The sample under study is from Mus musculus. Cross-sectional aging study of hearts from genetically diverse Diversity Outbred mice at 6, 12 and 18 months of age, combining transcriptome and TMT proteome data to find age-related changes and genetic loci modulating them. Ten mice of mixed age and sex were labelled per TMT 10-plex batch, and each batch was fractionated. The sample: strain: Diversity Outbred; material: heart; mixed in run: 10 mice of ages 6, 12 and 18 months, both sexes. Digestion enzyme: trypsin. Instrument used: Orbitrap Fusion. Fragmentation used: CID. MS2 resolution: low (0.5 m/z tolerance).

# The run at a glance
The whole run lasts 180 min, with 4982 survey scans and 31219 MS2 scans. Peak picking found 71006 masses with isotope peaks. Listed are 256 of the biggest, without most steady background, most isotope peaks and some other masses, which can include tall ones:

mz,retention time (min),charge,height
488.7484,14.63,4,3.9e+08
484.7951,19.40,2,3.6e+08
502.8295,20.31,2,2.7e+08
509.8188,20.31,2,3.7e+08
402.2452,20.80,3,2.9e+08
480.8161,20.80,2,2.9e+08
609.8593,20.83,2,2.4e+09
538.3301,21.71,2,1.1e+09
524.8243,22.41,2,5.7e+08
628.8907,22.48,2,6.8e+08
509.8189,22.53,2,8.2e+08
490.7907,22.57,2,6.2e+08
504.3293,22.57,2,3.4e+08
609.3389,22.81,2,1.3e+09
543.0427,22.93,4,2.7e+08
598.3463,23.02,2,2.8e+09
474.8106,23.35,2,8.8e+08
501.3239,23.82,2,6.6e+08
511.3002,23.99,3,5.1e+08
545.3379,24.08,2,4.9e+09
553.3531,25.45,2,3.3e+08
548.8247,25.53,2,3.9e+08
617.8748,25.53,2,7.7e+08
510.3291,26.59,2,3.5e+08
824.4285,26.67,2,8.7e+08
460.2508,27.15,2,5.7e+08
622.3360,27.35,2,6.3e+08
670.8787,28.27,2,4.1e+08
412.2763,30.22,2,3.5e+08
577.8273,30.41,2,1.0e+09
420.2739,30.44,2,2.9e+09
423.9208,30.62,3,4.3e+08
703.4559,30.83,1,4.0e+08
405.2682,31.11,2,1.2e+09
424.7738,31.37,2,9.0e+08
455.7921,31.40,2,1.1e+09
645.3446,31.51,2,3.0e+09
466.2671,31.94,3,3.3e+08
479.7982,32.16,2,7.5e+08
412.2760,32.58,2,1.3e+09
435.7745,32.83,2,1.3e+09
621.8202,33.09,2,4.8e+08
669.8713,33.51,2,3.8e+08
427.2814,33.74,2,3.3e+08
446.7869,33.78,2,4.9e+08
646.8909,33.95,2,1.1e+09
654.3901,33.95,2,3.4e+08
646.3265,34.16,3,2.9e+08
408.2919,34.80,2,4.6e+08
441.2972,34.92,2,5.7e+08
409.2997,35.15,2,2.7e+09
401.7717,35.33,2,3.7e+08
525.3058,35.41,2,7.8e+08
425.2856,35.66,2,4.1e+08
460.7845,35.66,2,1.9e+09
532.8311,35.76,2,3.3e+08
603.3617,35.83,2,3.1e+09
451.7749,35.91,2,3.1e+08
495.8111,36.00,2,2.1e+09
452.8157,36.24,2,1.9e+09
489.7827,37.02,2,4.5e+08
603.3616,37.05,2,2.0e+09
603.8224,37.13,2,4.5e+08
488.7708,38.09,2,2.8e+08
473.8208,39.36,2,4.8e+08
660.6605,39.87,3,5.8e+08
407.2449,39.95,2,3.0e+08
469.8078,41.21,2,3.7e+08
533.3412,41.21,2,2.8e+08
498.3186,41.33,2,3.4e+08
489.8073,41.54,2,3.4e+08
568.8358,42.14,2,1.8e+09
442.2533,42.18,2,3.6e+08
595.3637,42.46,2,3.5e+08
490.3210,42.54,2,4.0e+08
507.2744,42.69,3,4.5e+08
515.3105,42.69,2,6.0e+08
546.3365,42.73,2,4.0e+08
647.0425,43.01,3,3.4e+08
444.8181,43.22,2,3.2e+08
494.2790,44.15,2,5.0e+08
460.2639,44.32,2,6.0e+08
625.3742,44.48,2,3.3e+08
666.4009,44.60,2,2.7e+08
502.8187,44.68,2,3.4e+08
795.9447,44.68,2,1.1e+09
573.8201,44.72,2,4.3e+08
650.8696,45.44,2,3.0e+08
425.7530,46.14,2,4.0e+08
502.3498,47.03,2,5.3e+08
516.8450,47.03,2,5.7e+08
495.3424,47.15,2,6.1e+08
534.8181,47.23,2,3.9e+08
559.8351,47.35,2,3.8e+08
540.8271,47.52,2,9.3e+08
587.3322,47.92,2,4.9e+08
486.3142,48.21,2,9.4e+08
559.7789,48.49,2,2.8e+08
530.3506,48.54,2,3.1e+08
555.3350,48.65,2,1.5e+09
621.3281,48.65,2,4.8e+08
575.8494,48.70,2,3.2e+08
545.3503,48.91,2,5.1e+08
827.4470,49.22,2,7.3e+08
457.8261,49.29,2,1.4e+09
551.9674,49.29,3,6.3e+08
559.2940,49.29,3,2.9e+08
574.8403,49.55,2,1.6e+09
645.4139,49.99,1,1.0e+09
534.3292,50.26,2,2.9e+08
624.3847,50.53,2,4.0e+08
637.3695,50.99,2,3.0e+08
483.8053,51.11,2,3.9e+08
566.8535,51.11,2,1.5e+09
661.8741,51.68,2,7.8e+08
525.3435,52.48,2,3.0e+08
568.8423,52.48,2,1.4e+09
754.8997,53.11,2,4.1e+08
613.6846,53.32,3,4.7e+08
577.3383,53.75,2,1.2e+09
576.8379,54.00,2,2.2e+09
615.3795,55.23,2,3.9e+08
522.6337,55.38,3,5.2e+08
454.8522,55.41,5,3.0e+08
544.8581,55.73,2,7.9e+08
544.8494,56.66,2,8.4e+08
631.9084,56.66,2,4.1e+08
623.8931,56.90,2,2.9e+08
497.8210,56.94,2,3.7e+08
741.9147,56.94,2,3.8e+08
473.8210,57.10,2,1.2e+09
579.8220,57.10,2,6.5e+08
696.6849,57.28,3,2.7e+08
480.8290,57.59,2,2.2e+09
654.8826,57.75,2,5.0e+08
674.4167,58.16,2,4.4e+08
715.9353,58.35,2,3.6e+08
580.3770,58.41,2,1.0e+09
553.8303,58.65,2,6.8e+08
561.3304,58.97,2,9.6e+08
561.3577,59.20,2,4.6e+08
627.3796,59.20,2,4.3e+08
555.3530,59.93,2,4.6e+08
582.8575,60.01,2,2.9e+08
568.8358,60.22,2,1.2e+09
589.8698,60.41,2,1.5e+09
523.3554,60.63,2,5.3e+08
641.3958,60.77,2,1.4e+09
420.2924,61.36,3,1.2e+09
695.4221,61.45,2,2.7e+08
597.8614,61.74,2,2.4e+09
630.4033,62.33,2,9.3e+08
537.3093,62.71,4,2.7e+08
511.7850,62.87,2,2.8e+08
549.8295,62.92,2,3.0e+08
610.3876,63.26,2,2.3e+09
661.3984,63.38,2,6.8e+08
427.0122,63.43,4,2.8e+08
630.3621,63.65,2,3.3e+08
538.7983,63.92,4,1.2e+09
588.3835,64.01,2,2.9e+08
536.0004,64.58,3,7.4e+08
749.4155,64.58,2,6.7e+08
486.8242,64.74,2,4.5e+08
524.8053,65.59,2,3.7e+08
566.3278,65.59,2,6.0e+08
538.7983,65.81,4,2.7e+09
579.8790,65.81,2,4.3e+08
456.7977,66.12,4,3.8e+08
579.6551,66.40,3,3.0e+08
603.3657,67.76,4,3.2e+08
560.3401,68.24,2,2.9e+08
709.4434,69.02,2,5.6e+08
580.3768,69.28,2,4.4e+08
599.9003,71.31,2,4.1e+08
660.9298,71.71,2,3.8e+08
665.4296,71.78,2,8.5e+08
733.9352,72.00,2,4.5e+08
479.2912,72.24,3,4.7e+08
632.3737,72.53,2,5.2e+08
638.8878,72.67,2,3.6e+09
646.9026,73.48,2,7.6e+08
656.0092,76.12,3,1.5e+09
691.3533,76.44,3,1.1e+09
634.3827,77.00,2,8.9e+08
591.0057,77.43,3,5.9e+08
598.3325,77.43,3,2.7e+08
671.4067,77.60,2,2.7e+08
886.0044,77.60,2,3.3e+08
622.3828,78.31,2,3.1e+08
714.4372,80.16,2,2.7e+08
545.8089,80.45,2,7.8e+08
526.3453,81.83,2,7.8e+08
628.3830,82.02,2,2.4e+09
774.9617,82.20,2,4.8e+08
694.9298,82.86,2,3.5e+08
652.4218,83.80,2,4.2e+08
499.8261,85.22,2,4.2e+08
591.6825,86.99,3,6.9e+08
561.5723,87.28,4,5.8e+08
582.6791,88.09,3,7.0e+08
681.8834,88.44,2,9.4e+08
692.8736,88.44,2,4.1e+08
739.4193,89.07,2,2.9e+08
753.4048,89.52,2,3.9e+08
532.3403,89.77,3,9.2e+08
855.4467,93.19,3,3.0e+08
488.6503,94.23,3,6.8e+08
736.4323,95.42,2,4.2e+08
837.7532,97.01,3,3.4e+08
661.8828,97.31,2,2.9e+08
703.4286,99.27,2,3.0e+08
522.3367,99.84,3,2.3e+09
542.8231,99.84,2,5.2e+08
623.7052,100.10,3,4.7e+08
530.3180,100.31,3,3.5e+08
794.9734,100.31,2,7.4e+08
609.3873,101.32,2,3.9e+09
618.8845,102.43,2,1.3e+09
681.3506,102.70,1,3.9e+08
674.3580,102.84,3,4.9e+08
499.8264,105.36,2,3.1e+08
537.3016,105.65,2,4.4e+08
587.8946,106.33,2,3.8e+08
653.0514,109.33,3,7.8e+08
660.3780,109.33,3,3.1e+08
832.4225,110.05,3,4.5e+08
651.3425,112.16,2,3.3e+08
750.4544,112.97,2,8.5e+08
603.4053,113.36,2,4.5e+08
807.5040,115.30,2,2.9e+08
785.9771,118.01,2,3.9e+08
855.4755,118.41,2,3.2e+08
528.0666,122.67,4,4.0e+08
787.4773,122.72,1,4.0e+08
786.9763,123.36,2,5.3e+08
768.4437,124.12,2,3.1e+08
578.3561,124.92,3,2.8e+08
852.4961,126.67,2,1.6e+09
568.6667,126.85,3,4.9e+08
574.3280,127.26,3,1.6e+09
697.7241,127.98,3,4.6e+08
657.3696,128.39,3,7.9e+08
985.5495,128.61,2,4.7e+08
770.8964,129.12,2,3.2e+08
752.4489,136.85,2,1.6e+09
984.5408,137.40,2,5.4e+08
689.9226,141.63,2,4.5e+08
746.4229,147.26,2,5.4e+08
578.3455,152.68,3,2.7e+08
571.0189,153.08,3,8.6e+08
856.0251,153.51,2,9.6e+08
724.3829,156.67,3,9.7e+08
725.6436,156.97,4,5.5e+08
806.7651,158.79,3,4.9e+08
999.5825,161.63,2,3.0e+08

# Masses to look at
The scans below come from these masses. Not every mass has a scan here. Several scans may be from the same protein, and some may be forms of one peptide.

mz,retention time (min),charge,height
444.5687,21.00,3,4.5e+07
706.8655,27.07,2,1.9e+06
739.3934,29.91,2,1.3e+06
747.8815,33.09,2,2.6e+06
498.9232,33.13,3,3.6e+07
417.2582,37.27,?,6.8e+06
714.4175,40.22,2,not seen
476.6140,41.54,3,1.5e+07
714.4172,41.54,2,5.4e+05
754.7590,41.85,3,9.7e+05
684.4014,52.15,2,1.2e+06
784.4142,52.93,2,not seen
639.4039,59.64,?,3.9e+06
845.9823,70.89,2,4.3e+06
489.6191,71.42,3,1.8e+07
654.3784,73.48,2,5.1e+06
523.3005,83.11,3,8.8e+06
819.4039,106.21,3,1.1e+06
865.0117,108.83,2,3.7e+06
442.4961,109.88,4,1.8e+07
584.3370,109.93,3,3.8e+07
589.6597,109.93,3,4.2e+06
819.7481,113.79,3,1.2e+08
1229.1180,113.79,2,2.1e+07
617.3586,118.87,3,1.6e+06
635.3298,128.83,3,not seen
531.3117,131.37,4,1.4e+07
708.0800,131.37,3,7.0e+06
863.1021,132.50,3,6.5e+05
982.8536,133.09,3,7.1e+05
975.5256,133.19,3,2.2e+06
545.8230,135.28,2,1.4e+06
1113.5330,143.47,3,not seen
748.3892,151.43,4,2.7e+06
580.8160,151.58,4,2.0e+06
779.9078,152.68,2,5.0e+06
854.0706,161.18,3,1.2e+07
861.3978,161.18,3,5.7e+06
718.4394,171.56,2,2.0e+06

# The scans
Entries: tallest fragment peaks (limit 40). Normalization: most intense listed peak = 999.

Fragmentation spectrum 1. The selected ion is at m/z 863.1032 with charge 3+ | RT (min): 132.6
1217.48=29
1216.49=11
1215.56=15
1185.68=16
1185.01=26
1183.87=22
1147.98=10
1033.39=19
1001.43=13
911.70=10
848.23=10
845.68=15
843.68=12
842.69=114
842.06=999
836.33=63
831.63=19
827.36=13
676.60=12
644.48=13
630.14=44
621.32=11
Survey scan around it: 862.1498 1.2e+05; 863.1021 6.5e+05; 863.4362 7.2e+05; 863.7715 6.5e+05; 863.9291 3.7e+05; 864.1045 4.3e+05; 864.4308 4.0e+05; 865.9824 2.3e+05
Marked peaks: -
Potential peptides:
1. [+229.1629]-ATSNVFAM[+15.9949]FDQSQIQEFK[+229.1629] + a sodium ion in place of a proton (+21.982 Da) (site open) [40%]
Protein: Myosin regulatory light polypeptide 9 (Myl9, Q9CQ19) (or a close relative), if the peptide is right

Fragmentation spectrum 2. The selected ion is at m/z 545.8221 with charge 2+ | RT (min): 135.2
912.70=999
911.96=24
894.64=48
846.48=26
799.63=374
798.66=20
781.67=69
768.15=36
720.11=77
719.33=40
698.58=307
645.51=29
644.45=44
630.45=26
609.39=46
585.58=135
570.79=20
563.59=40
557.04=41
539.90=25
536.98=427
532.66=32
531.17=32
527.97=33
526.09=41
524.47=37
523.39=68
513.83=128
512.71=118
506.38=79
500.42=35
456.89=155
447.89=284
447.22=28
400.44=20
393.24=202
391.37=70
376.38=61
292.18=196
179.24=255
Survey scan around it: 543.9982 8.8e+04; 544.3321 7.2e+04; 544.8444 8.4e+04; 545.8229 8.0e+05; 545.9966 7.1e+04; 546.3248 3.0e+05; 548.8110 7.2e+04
Marked peaks:
y1 +C[+57.0215] 179.24
y2 +L 292.18
y3 +T 393.24
y4 +L 506.38
b3 +[+229.1629]-ELI 585.58
b4 +L 698.58
b5 +T 799.63
b6 +L 912.70
b5-H2O 781.67
b6-H2O 894.64
parent-H2O++ 536.98
Potential peptides:
1. [+229.1629]-ELILTLC[+57.0215] [95%]
Protein: Enoyl-[acyl-carrier-protein] reductase, mitochondrial (Mecr, Q9DCS3) (or a close relative)

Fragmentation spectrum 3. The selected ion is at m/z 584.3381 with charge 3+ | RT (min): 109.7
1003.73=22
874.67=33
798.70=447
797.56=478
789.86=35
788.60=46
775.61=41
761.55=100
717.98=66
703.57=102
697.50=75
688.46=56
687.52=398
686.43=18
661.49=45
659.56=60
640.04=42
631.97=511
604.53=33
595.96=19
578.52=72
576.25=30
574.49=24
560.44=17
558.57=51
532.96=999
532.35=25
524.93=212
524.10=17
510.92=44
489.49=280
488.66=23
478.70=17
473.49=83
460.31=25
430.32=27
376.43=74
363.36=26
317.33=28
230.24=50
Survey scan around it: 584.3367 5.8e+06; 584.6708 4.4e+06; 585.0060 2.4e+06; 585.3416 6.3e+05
Marked peaks:
y1 +K[+229.1629] 376.43
y2 +L 489.49
y3 +D 604.53
y4 +V 703.57
y7++ +PLE[+21.9819] 532.96
y10++ +GAE 661.49
y11++ +L 717.98
b1 +[+229.1629]-S 317.33
b2 +L 430.32
b4 +GA 558.57
b5 +E 687.52
b8++ +PLE[+21.9819] 524.93
b9++ +V 574.49
b10++ +D 631.97
Potential peptides:
1. [+229.1629]-SLGAEPLEVDLK[+229.1629] with a sodium ion in place of a proton (+21.982 Da) (unlocalised) [90%]
Protein: NAD(P) transhydrogenase, mitochondrial (Nnt, Q61941)

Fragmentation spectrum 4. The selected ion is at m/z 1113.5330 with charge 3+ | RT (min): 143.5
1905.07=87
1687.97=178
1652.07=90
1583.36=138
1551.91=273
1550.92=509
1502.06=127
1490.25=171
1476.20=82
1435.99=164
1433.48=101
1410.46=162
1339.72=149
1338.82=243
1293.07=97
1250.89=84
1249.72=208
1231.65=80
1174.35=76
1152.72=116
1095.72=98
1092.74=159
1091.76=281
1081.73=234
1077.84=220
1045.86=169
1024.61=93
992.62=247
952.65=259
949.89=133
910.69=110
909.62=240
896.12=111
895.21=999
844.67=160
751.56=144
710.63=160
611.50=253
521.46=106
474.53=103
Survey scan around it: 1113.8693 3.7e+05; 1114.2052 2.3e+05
Marked peaks:
y3 +LWR 474.53
y4 +H 611.50
y5 +V 710.63
y7 +QA 909.62
y8 +D 1024.61
y9 +Q 1152.72
y11 +GE 1338.82
y12++ +Y 751.56
y13 +W 1687.97
y13++ 844.67
y14++ +T 895.21
y15++ +N[+0.9840] 952.65
y16++ +W 1045.86
y19++ +VGT 1174.35
b2 +[+229.1629]-QY 521.46
b6 992.62
b7 +V 1091.76
b9 +GT 1249.72
b10 +W 1435.99
b11 +N[+0.9840] 1550.92
b12 +T 1652.07
b22++ 1433.48
b9-H2O 1231.65
y7 iso1 910.69
b7 iso1 1092.74
b9 iso1 1250.89
y11 iso1 1339.72
b11 iso1 1551.91
Potential peptides:
1. [+229.1629]-QYPC[+57.0215]TLVGTWN[+0.9840]TWYGEQDQAVHLWR [95%]
Protein: Protein NipSnap homolog 2 (Nipsnap2, O55126)

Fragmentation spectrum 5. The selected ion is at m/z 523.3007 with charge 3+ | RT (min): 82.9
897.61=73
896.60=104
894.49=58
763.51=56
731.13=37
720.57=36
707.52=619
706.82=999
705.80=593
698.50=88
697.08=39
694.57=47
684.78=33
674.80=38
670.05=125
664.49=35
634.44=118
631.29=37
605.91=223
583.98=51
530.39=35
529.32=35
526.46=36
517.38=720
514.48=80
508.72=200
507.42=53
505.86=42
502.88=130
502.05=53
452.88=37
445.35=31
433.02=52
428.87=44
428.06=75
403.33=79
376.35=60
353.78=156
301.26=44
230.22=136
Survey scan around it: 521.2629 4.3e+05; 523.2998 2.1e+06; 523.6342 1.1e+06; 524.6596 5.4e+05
Marked peaks: -
Potential peptides: no confident match

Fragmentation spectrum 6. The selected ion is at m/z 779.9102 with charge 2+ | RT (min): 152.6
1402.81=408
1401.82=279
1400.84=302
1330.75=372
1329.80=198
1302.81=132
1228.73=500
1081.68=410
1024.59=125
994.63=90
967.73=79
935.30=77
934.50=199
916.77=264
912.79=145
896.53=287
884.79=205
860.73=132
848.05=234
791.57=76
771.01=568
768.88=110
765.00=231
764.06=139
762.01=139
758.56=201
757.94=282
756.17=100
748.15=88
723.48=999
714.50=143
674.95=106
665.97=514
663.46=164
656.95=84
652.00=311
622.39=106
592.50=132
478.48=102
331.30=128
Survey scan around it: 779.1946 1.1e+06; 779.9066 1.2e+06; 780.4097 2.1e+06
Marked peaks: -
Potential peptides: unidentified

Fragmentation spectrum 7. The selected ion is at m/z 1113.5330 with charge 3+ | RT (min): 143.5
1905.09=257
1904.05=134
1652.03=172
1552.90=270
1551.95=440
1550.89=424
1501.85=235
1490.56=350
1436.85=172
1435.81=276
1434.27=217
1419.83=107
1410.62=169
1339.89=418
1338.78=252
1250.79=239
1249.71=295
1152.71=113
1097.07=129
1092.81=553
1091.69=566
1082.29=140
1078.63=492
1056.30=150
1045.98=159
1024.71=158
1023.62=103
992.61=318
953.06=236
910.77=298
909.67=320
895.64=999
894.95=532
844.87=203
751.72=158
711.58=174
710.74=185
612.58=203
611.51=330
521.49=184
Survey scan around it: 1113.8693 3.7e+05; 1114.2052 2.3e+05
The same precursor as scan 4 and at about the same time. The peaks in common include scan 4's y7, y8, y9, y11, y12++, y13++, y14++ and y16++.
Marked peaks:
y4 611.51
y7 +QAV 909.67
y8 +D 1024.71
y9 +Q 1152.71
y11 +GE 1338.78
y12 +Y 1501.85
y12++ 751.72
y13++ +W 844.87
y14++ +T 894.95
y15 +N[+0.9840] 1904.05
y16++ +W 1045.98
b2 +[+229.1629]-QY 521.49
b6 992.61
b7 +V 1091.69
b9 +GT 1249.71
b10 +W 1435.81
b11 +N[+0.9840] 1550.89
b12 +T 1652.03
b9 iso1 1250.79
b10 iso1 1436.85
b11 iso1 1551.95
Potential peptides:
1. [+229.1629]-QYPC[+57.0215]TLVGTWN[+0.9840]TWYGEQDQAVHLWR [95%]
Protein: Protein NipSnap homolog 2 (Nipsnap2, O55126)

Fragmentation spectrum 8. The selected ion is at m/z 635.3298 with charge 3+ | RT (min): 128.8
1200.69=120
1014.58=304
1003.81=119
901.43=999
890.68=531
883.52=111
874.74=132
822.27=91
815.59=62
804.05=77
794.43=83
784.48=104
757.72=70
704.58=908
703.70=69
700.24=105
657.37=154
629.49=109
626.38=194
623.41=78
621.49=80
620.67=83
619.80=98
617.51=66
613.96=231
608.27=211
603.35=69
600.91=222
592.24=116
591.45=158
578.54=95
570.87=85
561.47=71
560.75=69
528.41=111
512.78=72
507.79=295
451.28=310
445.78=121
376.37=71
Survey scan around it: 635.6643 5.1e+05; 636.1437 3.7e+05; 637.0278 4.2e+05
Marked peaks:
y4 528.41
y5 +E 657.37
y7 +N[+0.9840]E 901.43
y7++ 451.28
y8 +I 1014.58
y8++ 507.79
y9 +W 1200.69
y9++ 600.91
b3 +[+229.1629]-TFL 591.45
b4 +I 704.58
b5 +W 890.68
b6 +I 1003.81
parent-H2O+++ 629.49
Potential peptides:
1. [+229.1629]-TFLIWIN[+0.9840]EEDHTR [75%]
Protein: Creatine kinase S-type, mitochondrial (Ckmt2, Q6P8J7), if the peptide is right

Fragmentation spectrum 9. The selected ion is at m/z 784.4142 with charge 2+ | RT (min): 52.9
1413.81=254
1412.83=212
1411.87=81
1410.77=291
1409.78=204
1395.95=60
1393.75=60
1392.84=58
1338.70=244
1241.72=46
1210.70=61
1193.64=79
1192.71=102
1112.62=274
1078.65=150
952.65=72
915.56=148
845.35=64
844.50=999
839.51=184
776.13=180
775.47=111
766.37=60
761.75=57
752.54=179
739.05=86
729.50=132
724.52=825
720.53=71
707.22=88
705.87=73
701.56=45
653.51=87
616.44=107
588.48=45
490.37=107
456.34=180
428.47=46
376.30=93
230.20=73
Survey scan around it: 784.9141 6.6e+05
Marked peaks:
y1 +K[+229.1629] 376.30
y2 +N 490.37
y3 +Y 653.51
y4 +A 724.52
y5 +D 839.51
y6 +L 952.65
y7 +C[+57.0215] 1112.62
y8 +E 1241.72
b2 +[+229.1629]-PE 456.34
b3 +C[+57.0215] 616.44
b4 +L 729.50
b5 +D 844.50
b6 +A 915.56
b7 +Y 1078.65
b8 +N 1192.71
a2 428.47
a3 588.48
a4 701.56
parent-H2O++ 775.47
b5 iso1 845.35
b8 iso1 1193.64
Potential peptides:
1. [+229.1629]-PEC[+57.0215]LDAYNK[+229.1629] [99%]
Protein: Protein NipSnap homolog 2 (Nipsnap2, O55126)

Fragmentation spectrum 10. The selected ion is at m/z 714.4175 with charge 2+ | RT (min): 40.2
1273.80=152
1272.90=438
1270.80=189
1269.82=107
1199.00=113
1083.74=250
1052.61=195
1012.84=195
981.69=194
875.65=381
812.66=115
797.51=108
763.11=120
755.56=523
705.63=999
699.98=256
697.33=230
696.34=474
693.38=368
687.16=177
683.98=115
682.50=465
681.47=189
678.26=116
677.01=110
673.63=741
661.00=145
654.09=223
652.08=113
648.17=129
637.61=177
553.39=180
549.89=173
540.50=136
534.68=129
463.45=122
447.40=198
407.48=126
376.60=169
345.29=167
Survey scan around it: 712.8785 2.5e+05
Marked peaks:
y2 +AK[+229.1629] 447.40
y4 +LL 673.63
y6 +SN[+0.9840] 875.65
y7 +H 1012.84
y8 +A 1083.74
b1 +[+229.1629]-D 345.29
b3 +AH 553.39
b5 +SN[+0.9840] 755.56
b7 +LL 981.69
b8 +A 1052.61
parent-H2O++ 705.63
Potential peptides:
1. [+229.1629]-DAHSN[+0.9840]LLAK[+229.1629] [98%]
Protein: Protein NipSnap homolog 2 (Nipsnap2, O55126)

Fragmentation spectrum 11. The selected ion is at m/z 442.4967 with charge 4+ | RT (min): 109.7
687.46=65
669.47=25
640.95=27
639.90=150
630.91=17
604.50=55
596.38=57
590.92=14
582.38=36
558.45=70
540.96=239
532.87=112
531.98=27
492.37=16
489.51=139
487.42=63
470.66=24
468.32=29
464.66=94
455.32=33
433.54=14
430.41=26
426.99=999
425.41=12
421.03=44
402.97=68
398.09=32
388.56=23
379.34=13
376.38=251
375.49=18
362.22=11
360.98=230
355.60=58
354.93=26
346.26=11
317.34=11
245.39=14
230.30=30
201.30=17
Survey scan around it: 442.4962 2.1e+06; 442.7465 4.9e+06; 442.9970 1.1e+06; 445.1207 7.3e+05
Compared with scan 3, this peptide measures about 15.97 Da heavier. The peaks in common include that scan's b2, b4, b5, y1, y2 and y3. Shifted by that mass, divided by the ion's charge: that scan's b8++ to 532.87, b9++ to 582.38, b10++ to 639.90, y7++ to 540.96.
Marked peaks:
y1 +K[+229.1629] 376.38
y2 +L 489.51
y3 +D 604.50
y7++ 540.96
b2 +[+229.1629]-SL 430.41
b3 +G 487.42
b4 +A 558.45
b5 +E 687.46
b8++ +PLE[+37.9469] 532.87
b9++ +V 582.38
b10++ +D 639.90
Potential peptides:
1. [+229.1629]-SLGAEPLEVDLK[+229.1629] plus a calcium ion in place of two protons (+37.947 Da), site not determined [90%]
Protein: NAD(P) transhydrogenase, mitochondrial (Nnt, Q61941)

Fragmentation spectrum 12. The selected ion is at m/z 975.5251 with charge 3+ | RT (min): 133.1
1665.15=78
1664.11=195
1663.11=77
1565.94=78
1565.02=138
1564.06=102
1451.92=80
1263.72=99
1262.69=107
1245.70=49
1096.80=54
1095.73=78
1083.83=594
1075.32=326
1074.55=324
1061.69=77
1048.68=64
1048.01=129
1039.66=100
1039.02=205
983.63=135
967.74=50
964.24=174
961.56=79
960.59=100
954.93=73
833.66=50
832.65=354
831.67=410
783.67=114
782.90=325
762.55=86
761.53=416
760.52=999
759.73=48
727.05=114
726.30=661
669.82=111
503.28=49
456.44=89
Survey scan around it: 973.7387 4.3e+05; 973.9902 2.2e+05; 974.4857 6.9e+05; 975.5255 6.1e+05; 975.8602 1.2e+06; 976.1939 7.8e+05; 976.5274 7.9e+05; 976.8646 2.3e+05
Marked peaks:
y5 760.52
y6 +A 831.67
y7 +E 960.59
y8 +T 1061.69
y10 +SN 1262.69
b2 +[+229.1629]-IL 456.44
b7 967.74
b8 +Q 1095.73
b11++ +QNL 726.30
b12 +I 1564.06
b12++ 782.90
b13 +V 1663.11
b17++ 1048.01
y10-NH3 1245.70
y5 iso1 761.53
y7 iso1 961.56
b8 iso1 1096.80
y10 iso1 1263.72
Potential peptides:
1. [+229.1629]-ILPDDLAQQNLIVSNTEAPGDDK[+229.1629] [90%]
Protein: Desmocollin-2 (Dsc2, P55292)

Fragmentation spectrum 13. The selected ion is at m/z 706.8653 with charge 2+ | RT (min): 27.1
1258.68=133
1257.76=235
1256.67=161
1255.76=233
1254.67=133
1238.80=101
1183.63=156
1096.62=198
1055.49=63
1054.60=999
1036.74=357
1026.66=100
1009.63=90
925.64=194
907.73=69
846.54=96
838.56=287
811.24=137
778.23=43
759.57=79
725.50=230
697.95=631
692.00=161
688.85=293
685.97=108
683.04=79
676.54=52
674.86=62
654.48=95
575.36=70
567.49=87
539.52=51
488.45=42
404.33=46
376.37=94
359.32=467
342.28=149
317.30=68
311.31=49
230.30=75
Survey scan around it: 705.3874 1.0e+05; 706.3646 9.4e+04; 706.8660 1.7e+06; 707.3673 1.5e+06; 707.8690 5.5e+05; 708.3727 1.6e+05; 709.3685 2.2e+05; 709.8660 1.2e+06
Marked peaks:
y3 +PSR 359.32
y4 +E 488.45
y5 +S 575.36
y7 +AL 759.57
y8 +S 846.54
y9 +Y 1009.63
y10 +S 1096.62
b1 +[+229.1629]-S 317.30
b2 +S 404.33
b3 +Y 567.49
b4 +S 654.48
b5 +A 725.50
b6 +L 838.56
b7 +S 925.64
b8 +E 1054.60
b10 +PS 1238.80
y3-NH3 342.28
b7-H2O 907.73
b8-H2O 1036.74
a2 376.37
a3 539.52
a8 1026.66
parent-H2O++ 697.95
b8 iso1 1055.49
Potential peptides:
1. [+229.1629]-SSYSALSEPSR [99%]
Protein: Enoyl-[acyl-carrier-protein] reductase, mitochondrial (Mecr, Q9DCS3)

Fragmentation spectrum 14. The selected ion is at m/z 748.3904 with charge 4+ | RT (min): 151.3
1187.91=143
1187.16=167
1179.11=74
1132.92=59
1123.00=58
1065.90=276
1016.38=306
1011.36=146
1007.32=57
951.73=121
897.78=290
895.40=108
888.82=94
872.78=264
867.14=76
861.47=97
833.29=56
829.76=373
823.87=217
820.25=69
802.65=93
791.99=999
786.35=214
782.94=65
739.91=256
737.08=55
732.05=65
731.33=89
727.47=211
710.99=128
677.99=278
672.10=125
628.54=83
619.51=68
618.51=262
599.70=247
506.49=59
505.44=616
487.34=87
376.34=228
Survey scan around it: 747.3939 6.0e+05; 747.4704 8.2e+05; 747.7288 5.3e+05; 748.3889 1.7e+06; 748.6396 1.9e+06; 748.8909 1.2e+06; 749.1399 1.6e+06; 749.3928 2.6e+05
Marked peaks:
y1 +K[+229.1629] 376.34
y2 +E 505.44
y3 +L 618.51
y5 +NE 861.47
y11++ 833.29
y12++ +E 897.78
y14++ +NL 1011.36
y16++ +NE 1132.92
b4 628.54
b5 +V 727.47
b12++ 802.65
b15++ +YLE[+21.9819] 1016.38
b16++ +V 1065.90
b17++ +N 1123.00
b18++ +E 1187.16
y2-H2O 487.34
b15-H2O++ 1007.32
y2 iso1 506.49
y3 iso1 619.51
Potential peptides:
1. [+229.1629]-SIPTVNENLENYYLEVNELEK[+229.1629], carrying a sodium ion in place of a proton (+21.982 Da) at an undetermined site [40%]
Protein: Lumican (Lum, P51885), if the peptide is right

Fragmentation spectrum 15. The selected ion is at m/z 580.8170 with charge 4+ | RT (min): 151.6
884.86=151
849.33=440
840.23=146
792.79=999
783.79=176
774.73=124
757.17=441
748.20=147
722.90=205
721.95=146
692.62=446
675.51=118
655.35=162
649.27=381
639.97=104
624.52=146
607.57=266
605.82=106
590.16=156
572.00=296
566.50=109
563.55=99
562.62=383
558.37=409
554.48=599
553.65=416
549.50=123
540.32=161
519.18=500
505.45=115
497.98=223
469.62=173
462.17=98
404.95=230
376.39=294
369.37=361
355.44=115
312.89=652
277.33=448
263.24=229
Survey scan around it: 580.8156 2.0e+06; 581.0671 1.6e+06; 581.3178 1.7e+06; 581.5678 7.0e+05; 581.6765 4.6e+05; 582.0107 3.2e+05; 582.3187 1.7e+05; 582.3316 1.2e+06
Marked peaks: -
Potential peptides: no reliable match

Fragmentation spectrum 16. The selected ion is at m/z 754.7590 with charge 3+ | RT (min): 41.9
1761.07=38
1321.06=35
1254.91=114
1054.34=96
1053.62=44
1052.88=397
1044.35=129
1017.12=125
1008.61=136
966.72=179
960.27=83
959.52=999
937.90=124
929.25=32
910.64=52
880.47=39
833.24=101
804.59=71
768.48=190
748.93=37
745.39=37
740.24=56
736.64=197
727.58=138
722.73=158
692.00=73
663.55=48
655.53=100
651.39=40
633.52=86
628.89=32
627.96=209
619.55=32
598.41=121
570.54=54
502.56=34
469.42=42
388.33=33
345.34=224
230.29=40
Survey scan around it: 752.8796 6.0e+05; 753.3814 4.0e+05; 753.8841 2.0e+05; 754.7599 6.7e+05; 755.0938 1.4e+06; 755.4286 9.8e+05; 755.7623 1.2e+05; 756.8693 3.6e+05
Marked peaks:
y3 +GLR 345.34
y7 727.58
y10 +P[+15.9949]GK[+229.1629] 1254.91
y10++ 627.96
y11++ +A 663.55
y12++ +G 692.00
y14++ +PQ 804.59
y15++ +G 833.24
y18++ +GPI 966.72
b2 +[+229.1629]-TG 388.33
b4 +PI 598.41
b5 +G 655.53
b8++ +PQG 469.42
b9 +A 1008.61
b12++ +P[+15.9949]GK[+229.1629] 768.48
b16++ 959.52
y16-NH3 1761.07
y17-H2O++ 929.25
a4 570.54
b8 or y17++ 937.90
parent-H2O+++ 748.93
Potential peptides:
1. [+229.1629]-TGPIGPQGAP[+15.9949]GK[+229.1629]P[+15.9949]GPDGLR [70%]
Protein: Collagen alpha-1(V) chain (Col5a1, O88207), if the peptide is right

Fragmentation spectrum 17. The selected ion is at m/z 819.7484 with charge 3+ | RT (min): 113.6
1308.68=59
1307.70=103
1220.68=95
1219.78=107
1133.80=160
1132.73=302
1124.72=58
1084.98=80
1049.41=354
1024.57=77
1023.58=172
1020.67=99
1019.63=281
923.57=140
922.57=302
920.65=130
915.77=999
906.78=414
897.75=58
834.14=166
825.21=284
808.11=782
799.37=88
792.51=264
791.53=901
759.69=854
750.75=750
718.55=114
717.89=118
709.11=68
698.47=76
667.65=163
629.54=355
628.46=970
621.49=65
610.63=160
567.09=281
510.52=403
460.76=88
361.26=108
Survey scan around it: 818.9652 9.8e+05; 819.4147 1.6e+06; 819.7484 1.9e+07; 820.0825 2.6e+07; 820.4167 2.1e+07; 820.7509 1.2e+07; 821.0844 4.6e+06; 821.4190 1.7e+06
Marked peaks:
y3 +ADR 361.26
y6 +PGI 628.46
y7 +Y 791.53
y8 +M 922.57
y9 +T 1023.58
y10 +T 1124.72
b3 +[+229.1629]-DLY 621.49
b6 +ANN 920.65
b7 +V 1019.63
b7++ 510.52
b8 +L 1132.73
b8++ 567.09
b9 +S 1219.78
b11++ +GG 667.65
b12++ +T 717.89
b14++ +TM 834.14
b15++ +Y 915.77
b18++ +PGI 1049.41
b19++ +A 1084.98
y13-H2O 1307.70
b12-H2O++ 709.11
b13-H2O++ 759.69
b14-H2O++ 825.21
b15-H2O++ 906.78
y6 iso1 629.54
y7 iso1 792.51
y8 iso1 923.57
b7 iso1 1020.67
y9 iso1 1024.57
b8 iso1 1133.80
b9 iso1 1220.68
Potential peptides:
1. [+229.1629]-DLYANNVLSGGTTMYPGIADR [99%]
Protein: Actin, alpha cardiac muscle 1 (Actc1, P68033) (or a close relative)

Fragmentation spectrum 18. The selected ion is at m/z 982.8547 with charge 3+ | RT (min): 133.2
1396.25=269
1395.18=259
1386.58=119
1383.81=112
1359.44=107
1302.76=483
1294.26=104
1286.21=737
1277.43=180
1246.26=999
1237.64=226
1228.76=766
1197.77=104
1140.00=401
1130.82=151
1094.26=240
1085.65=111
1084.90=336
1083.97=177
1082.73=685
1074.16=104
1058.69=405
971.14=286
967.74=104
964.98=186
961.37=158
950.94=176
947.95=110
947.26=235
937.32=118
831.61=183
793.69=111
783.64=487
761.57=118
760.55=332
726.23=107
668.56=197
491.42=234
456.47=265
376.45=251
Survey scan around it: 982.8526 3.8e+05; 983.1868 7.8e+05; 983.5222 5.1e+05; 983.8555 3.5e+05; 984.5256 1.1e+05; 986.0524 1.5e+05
Marked peaks: -
Potential peptides: no confident match

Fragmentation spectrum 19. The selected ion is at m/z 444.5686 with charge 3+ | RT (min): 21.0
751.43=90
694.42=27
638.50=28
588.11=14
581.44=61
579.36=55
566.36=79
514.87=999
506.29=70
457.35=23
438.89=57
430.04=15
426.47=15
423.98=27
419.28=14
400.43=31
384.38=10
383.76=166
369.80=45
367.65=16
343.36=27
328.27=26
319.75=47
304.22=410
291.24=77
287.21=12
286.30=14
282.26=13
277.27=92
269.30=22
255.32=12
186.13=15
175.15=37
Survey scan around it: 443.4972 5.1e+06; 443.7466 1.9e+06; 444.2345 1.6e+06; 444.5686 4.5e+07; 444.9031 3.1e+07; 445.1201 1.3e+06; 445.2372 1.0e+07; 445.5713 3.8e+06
Marked peaks:
y1 +R 175.15
y2 +E 304.22
y3 +D 419.28
y4 +F 566.36
y5 +Q 694.42
y6 +G 751.43
b1 +[+229.1629]-I 343.36
b3 +TH 581.44
b4 +G 638.50
b4++ 319.75
b5++ +Q 383.76
b6++ +F 457.35
b7++ +D 514.87
b8++ +E 579.36
Potential peptides:
1. [+229.1629]-ITHGQFDER [99%]
Protein: Creatine kinase S-type, mitochondrial (Ckmt2, Q6P8J7)

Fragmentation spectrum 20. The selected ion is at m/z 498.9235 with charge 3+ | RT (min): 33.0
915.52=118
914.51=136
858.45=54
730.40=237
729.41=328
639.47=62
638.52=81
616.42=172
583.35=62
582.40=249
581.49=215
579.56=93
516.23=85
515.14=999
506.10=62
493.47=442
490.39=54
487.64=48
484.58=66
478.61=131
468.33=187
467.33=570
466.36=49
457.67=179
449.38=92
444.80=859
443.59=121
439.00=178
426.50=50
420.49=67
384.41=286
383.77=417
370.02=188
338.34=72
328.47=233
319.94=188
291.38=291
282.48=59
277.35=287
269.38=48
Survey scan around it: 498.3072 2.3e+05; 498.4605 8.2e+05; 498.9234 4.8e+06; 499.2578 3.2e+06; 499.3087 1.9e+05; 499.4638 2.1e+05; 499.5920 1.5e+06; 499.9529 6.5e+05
Relative to scan 19, this peptide measures about 163.06 Da heavier. Recurring here: that scan's b3, b4, b4++, b5++, b7++ and b8++. Moved by the same mass: that scan's y1 to 338.34 (y2 here), y2 to 467.33 (y3 here), y3 to 582.40 (y4 here), y4 to 729.41 (y5 here), y6 to 914.51 (y7 here).
Marked peaks:
y2 +RY 338.34
y3 +E 467.33
y4 +D 582.40
y5 +F 729.41
y7 +GQ 914.51
b3 +[+229.1629]-ITH 581.49
b3++ 291.38
b4 +G 638.52
b4++ 319.94
b5++ +Q 383.77
b7++ +FD 515.14
b8++ +E 579.56
b9+++ +R 439.00
y6-H2O++ 420.49
b2-H2O 426.50
b7-H2O++ 506.10
b6++ or y7++ 457.67
y3 iso1 468.33
y4 iso1 583.35
Potential peptides:
1. [+229.1629]-ITHGQFDERY [99%]
Protein: Creatine kinase S-type, mitochondrial (Ckmt2, Q6P8J7)

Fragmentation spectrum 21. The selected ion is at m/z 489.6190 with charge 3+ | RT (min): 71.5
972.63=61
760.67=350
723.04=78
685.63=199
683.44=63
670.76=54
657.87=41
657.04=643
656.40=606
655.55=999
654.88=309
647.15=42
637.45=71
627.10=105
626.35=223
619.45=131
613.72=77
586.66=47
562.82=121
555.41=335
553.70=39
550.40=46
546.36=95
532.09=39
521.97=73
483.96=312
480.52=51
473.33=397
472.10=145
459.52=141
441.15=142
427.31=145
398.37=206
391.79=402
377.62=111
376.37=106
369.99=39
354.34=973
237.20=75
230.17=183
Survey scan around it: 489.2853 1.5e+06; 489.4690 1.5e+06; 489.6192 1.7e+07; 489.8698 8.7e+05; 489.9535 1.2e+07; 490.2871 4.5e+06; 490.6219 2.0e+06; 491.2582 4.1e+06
Marked peaks:
y1 +K[+229.1629] 376.37
y2 +P 473.33
y2++ 237.20
y3 +L 586.66
y4 +V 685.63
y7++ +C[+57.0215]QE[+21.9819] 562.82
b4++ 391.79
b5++ +V 441.15
b7++ +LP 546.36
parent-H2O+++ 483.96
Potential peptides:
1. [+229.1629]-IC[+57.0215]QEVLPK[+229.1629] and a sodium ion in place of a proton (+21.982 Da), position not fixed by the fragments [40%]
Protein: Protein NipSnap homolog 2 (Nipsnap2, O55126), if the peptide is right

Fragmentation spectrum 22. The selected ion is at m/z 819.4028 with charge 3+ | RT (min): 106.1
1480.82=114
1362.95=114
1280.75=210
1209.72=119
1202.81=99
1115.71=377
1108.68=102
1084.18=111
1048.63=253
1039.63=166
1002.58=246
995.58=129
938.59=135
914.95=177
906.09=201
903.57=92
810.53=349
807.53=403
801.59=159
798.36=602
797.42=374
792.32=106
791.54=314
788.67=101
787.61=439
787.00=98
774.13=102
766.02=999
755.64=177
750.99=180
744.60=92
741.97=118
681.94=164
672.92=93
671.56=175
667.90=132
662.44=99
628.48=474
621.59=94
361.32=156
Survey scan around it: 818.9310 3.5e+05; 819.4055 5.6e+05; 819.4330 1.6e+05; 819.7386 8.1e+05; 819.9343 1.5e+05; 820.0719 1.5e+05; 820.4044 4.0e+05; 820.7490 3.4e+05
Marked peaks:
y3 +ADR 361.32
y6 +PGI 628.48
y7 +Y 791.54
y8 +M[+15.9949] 938.59
y9 +T 1039.63
y13++ 671.56
b6 903.57
b7 +V 1002.58
b8 +L 1115.71
b9 +S 1202.81
b15++ 914.95
b18++ +PGI 1048.63
b19++ +A 1084.18
y13-H2O++ 662.44
b13-H2O++ 750.99
b15-H2O++ 906.09
b10-H2O++ or b3 621.59
Potential peptides:
1. [+229.1629]-DLYANN[-17.0265]VLSGGTTM[+15.9949]YPGIADR [35%]
2. [+229.1629]-DLYAN[-17.0265]NVLSGGTTM[+15.9949]YPGIADR [35%]
Protein: Actin, alpha cardiac muscle 1 (Actc1, P68033) (or a close relative), if the peptide is right

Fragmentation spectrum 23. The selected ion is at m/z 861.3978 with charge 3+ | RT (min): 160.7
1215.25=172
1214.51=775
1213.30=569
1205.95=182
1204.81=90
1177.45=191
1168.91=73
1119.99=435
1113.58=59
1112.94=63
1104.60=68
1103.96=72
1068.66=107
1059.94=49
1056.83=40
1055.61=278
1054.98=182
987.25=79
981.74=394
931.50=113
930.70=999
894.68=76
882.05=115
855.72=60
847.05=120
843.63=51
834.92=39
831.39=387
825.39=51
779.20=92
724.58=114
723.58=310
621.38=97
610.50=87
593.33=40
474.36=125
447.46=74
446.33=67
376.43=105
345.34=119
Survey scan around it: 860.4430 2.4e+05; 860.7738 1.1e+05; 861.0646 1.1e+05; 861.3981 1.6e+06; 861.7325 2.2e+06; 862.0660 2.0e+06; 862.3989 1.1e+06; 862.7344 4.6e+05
Marked peaks:
y1 +K[+229.1629] 376.43
y2 +A 447.46
y3 +Y 610.50
y4 +L 723.58
y13++ 981.74
y14++ +F 1054.98
y15++ +E 1119.99
b1 +[+229.1629]-D 345.34
b2 +E 474.36
b3 +F 621.38
b12++ 930.70
b13++ +L 987.25
b14++ +Y 1068.66
b15++ +A 1103.96
y5-NH3 843.63
a2 446.33
parent-H2O+++ 855.72
y4 iso1 724.58
Potential peptides:
1. [+229.1629]-DEFPYC[+57.0215]LTC[+57.0215]FC[+57.0215]DLYAK[+229.1629] with a sodium ion in place of a proton (+21.982 Da); the site is not settled [40%]
Protein: Four and a half LIM domains protein 2 (Fhl2, O70433), if the peptide is right

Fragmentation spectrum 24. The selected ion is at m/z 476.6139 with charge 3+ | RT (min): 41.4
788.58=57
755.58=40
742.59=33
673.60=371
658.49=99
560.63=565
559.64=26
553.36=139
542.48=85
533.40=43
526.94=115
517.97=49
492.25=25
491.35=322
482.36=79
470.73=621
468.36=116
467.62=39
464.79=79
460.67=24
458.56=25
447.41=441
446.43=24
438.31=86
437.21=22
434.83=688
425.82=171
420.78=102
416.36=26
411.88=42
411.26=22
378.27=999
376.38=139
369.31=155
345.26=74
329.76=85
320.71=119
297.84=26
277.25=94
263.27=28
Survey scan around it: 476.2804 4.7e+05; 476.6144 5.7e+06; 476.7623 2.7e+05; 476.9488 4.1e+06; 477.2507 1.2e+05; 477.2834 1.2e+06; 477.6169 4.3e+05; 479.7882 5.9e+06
The same neutral mass as scan 10, at another charge. Shared peaks include that scan's b1, b3, b5, y2 and y4.
Marked peaks:
y1 +K[+229.1629] 376.38
y2 +A 447.41
y3 +L 560.63
y4 +L 673.60
y5 +N[+0.9840] 788.58
y6++ +S 438.31
b1 +[+229.1629]-D 345.26
b2 +A 416.36
b3 +H 553.36
b3++ 277.25
b4++ +S 320.71
b5 +N[+0.9840] 755.58
b5++ 378.27
b6++ +L 434.83
b7++ +L 491.35
b8++ +A 526.94
y8-H2O++ 533.40
b5-H2O++ 369.31
b6-H2O++ 425.82
b7-H2O++ 482.36
y8++ or y3-H2O 542.48
parent-H2O+++ 470.73
Potential peptides:
1. [+229.1629]-DAHSN[+0.9840]LLAK[+229.1629] [99%]
Protein: Protein NipSnap homolog 2 (Nipsnap2, O55126)

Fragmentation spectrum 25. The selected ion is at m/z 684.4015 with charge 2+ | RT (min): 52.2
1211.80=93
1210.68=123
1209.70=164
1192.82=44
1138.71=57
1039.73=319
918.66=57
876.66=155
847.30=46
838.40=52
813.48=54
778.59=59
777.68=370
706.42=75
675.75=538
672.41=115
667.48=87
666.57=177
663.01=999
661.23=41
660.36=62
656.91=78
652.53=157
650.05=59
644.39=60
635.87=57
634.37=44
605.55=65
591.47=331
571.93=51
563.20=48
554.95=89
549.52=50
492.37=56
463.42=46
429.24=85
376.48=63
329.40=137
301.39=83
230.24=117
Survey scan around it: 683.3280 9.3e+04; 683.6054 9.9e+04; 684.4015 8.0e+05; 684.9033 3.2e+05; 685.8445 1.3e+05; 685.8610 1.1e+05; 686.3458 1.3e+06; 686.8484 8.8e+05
Marked peaks:
y1 +K[+229.1629] 376.48
y2 +S 463.42
y3 +Q 591.47
y4 +D 706.42
y6 +GL 876.66
y7 +Y 1039.73
b1 +[+229.1629]-V 329.40
b2 +Y 492.37
b3 +G 549.52
b5 +LD 777.68
b4-H2O 644.39
a1 301.39
parent-H2O++ 675.75
b5 iso1 778.59
Potential peptides:
1. [+229.1629]-VYGLDQSK[+229.1629] [99%]
Protein: Heterogeneous nuclear ribonucleoprotein L (Hnrnpl, Q8R081)

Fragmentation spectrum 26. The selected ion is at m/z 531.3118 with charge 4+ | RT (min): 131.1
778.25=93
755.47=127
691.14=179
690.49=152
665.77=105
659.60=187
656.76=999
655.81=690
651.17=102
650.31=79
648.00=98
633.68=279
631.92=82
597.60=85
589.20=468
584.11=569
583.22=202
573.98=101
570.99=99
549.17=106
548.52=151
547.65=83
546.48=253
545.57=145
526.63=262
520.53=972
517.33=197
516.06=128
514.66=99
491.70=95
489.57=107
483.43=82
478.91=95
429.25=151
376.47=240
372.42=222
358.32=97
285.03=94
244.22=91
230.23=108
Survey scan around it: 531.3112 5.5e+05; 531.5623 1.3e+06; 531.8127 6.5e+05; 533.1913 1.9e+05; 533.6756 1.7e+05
Marked peaks:
y1 +K[+229.1629] 376.47
y2 +L 489.57
y3 +G 546.48
y8++ 548.52
y9++ +A 584.11
y10++ +V 633.68
y11++ +N 690.49
b4++ 372.42
b6++ +NV 478.91
b7++ +A 514.66
b8++ +I 570.99
b10++ +TA 656.76
b3-NH3 597.60
y1-H2O or a1 358.32
y3 iso1 547.65
Potential peptides:
1. [+229.1629]-REVENVAITALEGLK[+229.1629] plus a sodium ion in place of a proton (+21.982 Da), site not determined [90%]
Protein: Creatine kinase S-type, mitochondrial (Ckmt2, Q6P8J7)

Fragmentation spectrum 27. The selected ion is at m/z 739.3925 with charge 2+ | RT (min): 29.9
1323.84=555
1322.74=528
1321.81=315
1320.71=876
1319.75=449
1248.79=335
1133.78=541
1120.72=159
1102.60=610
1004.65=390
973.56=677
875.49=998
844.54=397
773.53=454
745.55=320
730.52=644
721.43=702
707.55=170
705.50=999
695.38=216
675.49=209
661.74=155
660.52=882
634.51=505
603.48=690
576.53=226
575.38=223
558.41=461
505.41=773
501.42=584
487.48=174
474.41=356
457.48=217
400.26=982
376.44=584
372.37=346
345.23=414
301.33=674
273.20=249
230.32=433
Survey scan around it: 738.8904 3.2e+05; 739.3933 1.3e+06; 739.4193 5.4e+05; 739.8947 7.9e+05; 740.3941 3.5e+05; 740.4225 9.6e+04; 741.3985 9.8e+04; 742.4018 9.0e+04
Marked peaks:
y1 +K[+229.1629] 376.44
y2 +E 505.41
y3 +E 634.51
y4 +A 705.50
y6 +GI 875.49
y7 +E 1004.65
y8 +E 1133.78
b1 +[+229.1629]-D 345.23
b2 +E 474.41
b3 +E 603.48
b4 +G 660.52
b5 +I 773.53
b6 +A 844.54
b7 +E 973.56
b8 +E 1102.60
y2-H2O 487.48
a3 575.38
parent-H2O++ 730.52
Potential peptides:
1. [+229.1629]-DEEGIAEEK[+229.1629] [99%]
Protein: Tyrosine-protein kinase JAK1 (Jak1, P52332)

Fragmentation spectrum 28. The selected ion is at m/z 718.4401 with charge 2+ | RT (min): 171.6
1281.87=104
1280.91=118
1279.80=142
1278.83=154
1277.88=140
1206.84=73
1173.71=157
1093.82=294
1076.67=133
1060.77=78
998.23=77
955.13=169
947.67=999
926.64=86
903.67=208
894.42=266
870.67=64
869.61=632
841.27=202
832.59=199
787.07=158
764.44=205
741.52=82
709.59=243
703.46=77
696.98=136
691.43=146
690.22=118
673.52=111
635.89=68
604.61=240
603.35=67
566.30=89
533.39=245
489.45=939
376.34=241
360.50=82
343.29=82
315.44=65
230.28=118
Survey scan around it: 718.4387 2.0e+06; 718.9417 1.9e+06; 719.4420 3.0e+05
Marked peaks: -
Potential peptides: no peptide assigned

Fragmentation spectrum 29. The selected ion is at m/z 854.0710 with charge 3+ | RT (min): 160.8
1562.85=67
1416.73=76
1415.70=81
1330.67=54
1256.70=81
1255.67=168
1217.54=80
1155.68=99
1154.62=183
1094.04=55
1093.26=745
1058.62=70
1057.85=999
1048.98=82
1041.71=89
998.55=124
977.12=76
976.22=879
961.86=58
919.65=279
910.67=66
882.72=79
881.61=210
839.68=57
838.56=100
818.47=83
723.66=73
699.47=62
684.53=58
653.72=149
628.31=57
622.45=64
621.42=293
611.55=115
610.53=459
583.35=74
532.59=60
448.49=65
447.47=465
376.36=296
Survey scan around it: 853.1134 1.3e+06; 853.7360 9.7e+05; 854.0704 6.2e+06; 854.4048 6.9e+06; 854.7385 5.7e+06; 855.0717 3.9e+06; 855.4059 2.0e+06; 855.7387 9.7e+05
Marked peaks:
y1 +K[+229.1629] 376.36
y2 +A 447.47
y3 +Y 610.53
y4 +L 723.66
y5 +D 838.56
y6 +C[+57.0215] 998.55
y8++ +C[+57.0215]F 653.72
b3 +[+229.1629]-DEF 621.42
b5 +PY 881.61
b6 +C[+57.0215] 1041.71
b7 +L 1154.62
b8 +T 1255.67
b8++ 628.31
b9 +C[+57.0215] 1415.70
b10 +F 1562.85
b12++ +C[+57.0215]D 919.65
b13++ +L 976.22
b14++ +Y 1057.85
b15++ +A 1093.26
b9-H2O++ 699.47
b12-H2O++ 910.67
y2 iso1 448.49
y3 iso1 611.55
b3 iso1 622.45
y5 iso1 839.68
b5 iso1 882.72
b7 iso1 1155.68
b8 iso1 1256.70
b9 iso1 1416.73
Potential peptides:
1. [+229.1629]-DEFPYC[+57.0215]LTC[+57.0215]FC[+57.0215]DLYAK[+229.1629] [99%]
Protein: Four and a half LIM domains protein 2 (Fhl2, O70433)

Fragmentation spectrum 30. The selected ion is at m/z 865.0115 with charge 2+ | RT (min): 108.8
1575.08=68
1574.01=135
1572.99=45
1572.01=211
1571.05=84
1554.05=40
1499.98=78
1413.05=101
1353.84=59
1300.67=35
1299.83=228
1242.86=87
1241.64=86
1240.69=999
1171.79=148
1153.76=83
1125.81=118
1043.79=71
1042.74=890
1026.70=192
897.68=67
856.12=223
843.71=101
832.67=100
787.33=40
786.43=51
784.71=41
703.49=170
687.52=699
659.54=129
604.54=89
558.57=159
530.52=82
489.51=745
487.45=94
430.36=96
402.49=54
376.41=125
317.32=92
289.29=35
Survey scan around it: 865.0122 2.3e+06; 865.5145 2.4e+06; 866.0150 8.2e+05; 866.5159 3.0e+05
Compared with scan 3, the neutral mass is about 21.98 Da lighter. Recurring here: that scan's b1, b2, b4, b5, y1, y2, y3 and y4.
Marked peaks:
y1 +K[+229.1629] 376.41
y2 +L 489.51
y3 +D 604.54
y4 +V 703.49
y5 +E 832.67
y7 +PL 1042.74
y8 +E 1171.79
y9 +A 1242.86
y10 +G 1299.83
y11 +L 1413.05
b1 +[+229.1629]-S 317.32
b2 +L 430.36
b3 +G 487.45
b4 +A 558.57
b5 +E 687.52
b6 +P 784.71
b7 +L 897.68
b8 +E 1026.70
b9 +V 1125.81
b10 +D 1240.69
b11 +L 1353.84
y8-H2O 1153.76
a1 289.29
a2 402.49
a4 530.52
a5 659.54
parent-H2O++ 856.12
y7 iso1 1043.79
b10 iso1 1241.64
y10 iso1 1300.67
Potential peptides:
1. [+229.1629]-SLGAEPLEVDLK[+229.1629] [99%]
Protein: NAD(P) transhydrogenase, mitochondrial (Nnt, Q61941)

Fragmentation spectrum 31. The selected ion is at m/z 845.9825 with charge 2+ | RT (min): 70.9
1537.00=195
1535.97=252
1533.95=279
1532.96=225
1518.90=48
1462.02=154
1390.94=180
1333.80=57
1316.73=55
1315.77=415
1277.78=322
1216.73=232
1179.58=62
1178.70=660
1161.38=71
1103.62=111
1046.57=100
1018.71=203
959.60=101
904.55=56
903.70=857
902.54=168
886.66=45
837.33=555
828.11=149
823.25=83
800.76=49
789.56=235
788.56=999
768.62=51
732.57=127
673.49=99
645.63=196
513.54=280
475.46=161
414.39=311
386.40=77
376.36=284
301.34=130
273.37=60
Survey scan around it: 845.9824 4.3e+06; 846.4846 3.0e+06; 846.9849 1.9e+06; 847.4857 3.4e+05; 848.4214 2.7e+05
Marked peaks:
y1 +K[+229.1629] 376.36
y2 +V 475.46
y4 +GL 645.63
y5 +S 732.57
y6 +G 789.56
y7 +N 903.70
y8 +D 1018.71
y9 +C[+57.0215] 1178.70
y10 +V 1277.78
y11 +L 1390.94
b1 +[+229.1629]-A 301.34
b2 +L 414.39
b3 +V 513.54
b4 +C[+57.0215] 673.49
b5 +D 788.56
b6 +N 902.54
b7 +G 959.60
b8 +S 1046.57
b9 +G 1103.62
b10 +L 1216.73
b11 +V 1315.77
y7-NH3 886.66
a1 273.37
a2 386.40
parent-H2O++ 837.33
y7 iso1 904.55
y9 iso1 1179.58
b11 iso1 1316.73
Potential peptides:
1. [+229.1629]-ALVC[+57.0215]DNGSGLVK[+229.1629] [99%]
Protein: Actin, alpha cardiac muscle 1 (Actc1, P68033) (or a close relative)

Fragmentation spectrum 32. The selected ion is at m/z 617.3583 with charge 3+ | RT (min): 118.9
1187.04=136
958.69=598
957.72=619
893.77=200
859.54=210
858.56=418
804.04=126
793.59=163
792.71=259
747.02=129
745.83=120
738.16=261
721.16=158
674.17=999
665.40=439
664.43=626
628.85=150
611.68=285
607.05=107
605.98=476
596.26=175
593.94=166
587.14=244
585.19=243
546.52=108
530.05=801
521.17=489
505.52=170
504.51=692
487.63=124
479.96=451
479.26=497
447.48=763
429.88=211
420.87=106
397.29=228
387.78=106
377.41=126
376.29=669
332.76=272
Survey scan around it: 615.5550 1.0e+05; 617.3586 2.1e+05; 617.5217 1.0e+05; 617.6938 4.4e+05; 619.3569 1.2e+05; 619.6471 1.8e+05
Marked peaks:
y1 +K[+229.1629] 376.29
y2 +Q 504.51
y3 +C[+57.0215] 664.43
y3++ 332.76
y4 +Q 792.71
y5 +T 893.77
y5++ 447.48
b6 858.56
b6++ 429.88
b7 +V 957.72
b7++ 479.26
b8++ +T 530.05
b9++ +Q 593.94
b10++ +C[+57.0215] 674.17
b11++ +Q 738.16
b6-H2O++ 420.87
b8-H2O++ 521.17
b9-H2O++ 585.19
parent-H2O+++ 611.68
y1 iso1 377.41
y2 iso1 505.52
y4 iso1 793.59
b6 iso1 859.54
Potential peptides:
1. [+229.1629]-PLFTGLVTQC[+57.0215]QK[+229.1629] [99%]
Protein: NAD(P)H-hydrate epimerase (Naxe, Q8K4Z3)

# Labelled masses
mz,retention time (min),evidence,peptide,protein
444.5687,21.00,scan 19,[+229.1629]-ITHGQFDER,Ckmt2
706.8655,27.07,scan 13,[+229.1629]-SSYSALSEPSR,Mecr
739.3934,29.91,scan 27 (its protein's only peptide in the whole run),[+229.1629]-DEEGIAEEK[+229.1629],Jak1 (rests on one peptide)
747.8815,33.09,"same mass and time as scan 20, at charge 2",[+229.1629]-ITHGQFDERY,Ckmt2
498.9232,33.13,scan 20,[+229.1629]-ITHGQFDERY,Ckmt2
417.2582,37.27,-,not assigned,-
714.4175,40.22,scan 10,[+229.1629]-DAHSN[+0.9840]LLAK[+229.1629],Nipsnap2
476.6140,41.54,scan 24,[+229.1629]-DAHSN[+0.9840]LLAK[+229.1629],Nipsnap2
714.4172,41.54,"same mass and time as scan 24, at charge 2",[+229.1629]-DAHSN[+0.9840]LLAK[+229.1629],Nipsnap2
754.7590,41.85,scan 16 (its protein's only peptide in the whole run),[+229.1629]-TGPIGPQGAP[+15.9949]GK[+229.1629]P[+15.9949]GPDGLR (uncertain),"Col5a1, if the peptide is right (rests on one peptide)"
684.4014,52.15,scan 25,[+229.1629]-VYGLDQSK[+229.1629],Hnrnpl
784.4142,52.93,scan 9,[+229.1629]-PEC[+57.0215]LDAYNK[+229.1629],Nipsnap2
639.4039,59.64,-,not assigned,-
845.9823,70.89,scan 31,[+229.1629]-ALVC[+57.0215]DNGSGLVK[+229.1629],Actc1 (or a close relative)
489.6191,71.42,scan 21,[+229.1629]-IC[+57.0215]QEVLPK[+229.1629] with a sodium ion in place of a proton (+21.982 Da) (unlocalised) (only a guess),"Nipsnap2, if the peptide is right"
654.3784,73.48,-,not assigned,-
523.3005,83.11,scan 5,not assigned,-
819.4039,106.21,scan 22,[+229.1629]-DLYANN[-17.0265]VLSGGTTM[+15.9949]YPGIADR (only a guess),"Actc1 (or a close relative), if the peptide is right"
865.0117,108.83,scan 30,[+229.1629]-SLGAEPLEVDLK[+229.1629],Nnt
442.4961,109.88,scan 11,[+229.1629]-SLGAEPLEVDLK[+229.1629] + a calcium ion in place of two protons (+37.947 Da) (site open),Nnt
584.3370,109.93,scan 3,[+229.1629]-SLGAEPLEVDLK[+229.1629] with a sodium ion in place of a proton (+21.982 Da) (unlocalised),Nnt
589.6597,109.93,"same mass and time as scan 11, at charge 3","[+229.1629]-SLGAEPLEVDLK[+229.1629] plus a calcium ion in place of two protons (+37.947 Da), site not determined",Nnt
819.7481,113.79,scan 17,[+229.1629]-DLYANNVLSGGTTMYPGIADR,Actc1 (or a close relative)
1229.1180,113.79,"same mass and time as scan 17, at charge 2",[+229.1629]-DLYANNVLSGGTTMYPGIADR,Actc1 (or a close relative)
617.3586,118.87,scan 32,[+229.1629]-PLFTGLVTQC[+57.0215]QK[+229.1629],Naxe
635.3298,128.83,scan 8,[+229.1629]-TFLIWIN[+0.9840]EEDHTR (uncertain),"Ckmt2, if the peptide is right"
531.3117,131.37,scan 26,"[+229.1629]-REVENVAITALEGLK[+229.1629] and a sodium ion in place of a proton (+21.982 Da), position not fixed by the fragments",Ckmt2
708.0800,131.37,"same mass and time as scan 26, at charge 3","[+229.1629]-REVENVAITALEGLK[+229.1629] plus a sodium ion in place of a proton (+21.982 Da), site not determined",Ckmt2
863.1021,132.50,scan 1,"[+229.1629]-ATSNVFAM[+15.9949]FDQSQIQEFK[+229.1629] and a sodium ion in place of a proton (+21.982 Da), position not fixed by the fragments (only a guess)","Myl9 (or a close relative), if the peptide is right"
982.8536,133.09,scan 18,not assigned,-
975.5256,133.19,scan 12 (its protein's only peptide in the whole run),[+229.1629]-ILPDDLAQQNLIVSNTEAPGDDK[+229.1629],Dsc2 (rests on one peptide)
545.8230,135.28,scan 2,[+229.1629]-ELILTLC[+57.0215],Mecr (or a close relative)
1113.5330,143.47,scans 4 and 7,[+229.1629]-QYPC[+57.0215]TLVGTWN[+0.9840]TWYGEQDQAVHLWR,Nipsnap2
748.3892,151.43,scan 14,[+229.1629]-SIPTVNENLENYYLEVNELEK[+229.1629] + a sodium ion in place of a proton (+21.982 Da) (site open) (only a guess),"Lum, if the peptide is right"
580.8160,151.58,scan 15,not assigned,-
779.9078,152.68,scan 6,not assigned,-
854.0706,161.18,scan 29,[+229.1629]-DEFPYC[+57.0215]LTC[+57.0215]FC[+57.0215]DLYAK[+229.1629],Fhl2
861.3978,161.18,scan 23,"[+229.1629]-DEFPYC[+57.0215]LTC[+57.0215]FC[+57.0215]DLYAK[+229.1629] plus a sodium ion in place of a proton (+21.982 Da), site not determined (only a guess)","Fhl2, if the peptide is right"
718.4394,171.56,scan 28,not assigned,-

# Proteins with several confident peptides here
- Scans 2 and 13: 2 peptides of Enoyl-[acyl-carrier-protein] reductase, mitochondrial (Mecr, Q9DCS3). These scans cover residues 32-42 and 326-332 of its 373 residues. 1 of the peptides could also come from a close relative.
- Scans 4, 7, 9, 10 and 24: 3 peptides of Protein NipSnap homolog 2 (Nipsnap2, O55126). These scans cover residues 54-62, 78-86 and 100-124 of its 281 residues. Scan 21 may belong here too.
- Scans 17 and 31: 2 peptides of Actin, alpha cardiac muscle 1 (Actc1, P68033). These scans cover residues 9-20 and 294-314 of its 377 residues. Each could also come from a close relative. Scan 22 may belong here too.
- Scans 19, 20 and 26: 3 peptides of Creatine kinase S-type, mitochondrial (Ckmt2, Q6P8J7). These scans cover residues 150-159 and 186-200 of its 419 residues. Scan 8 may belong here too.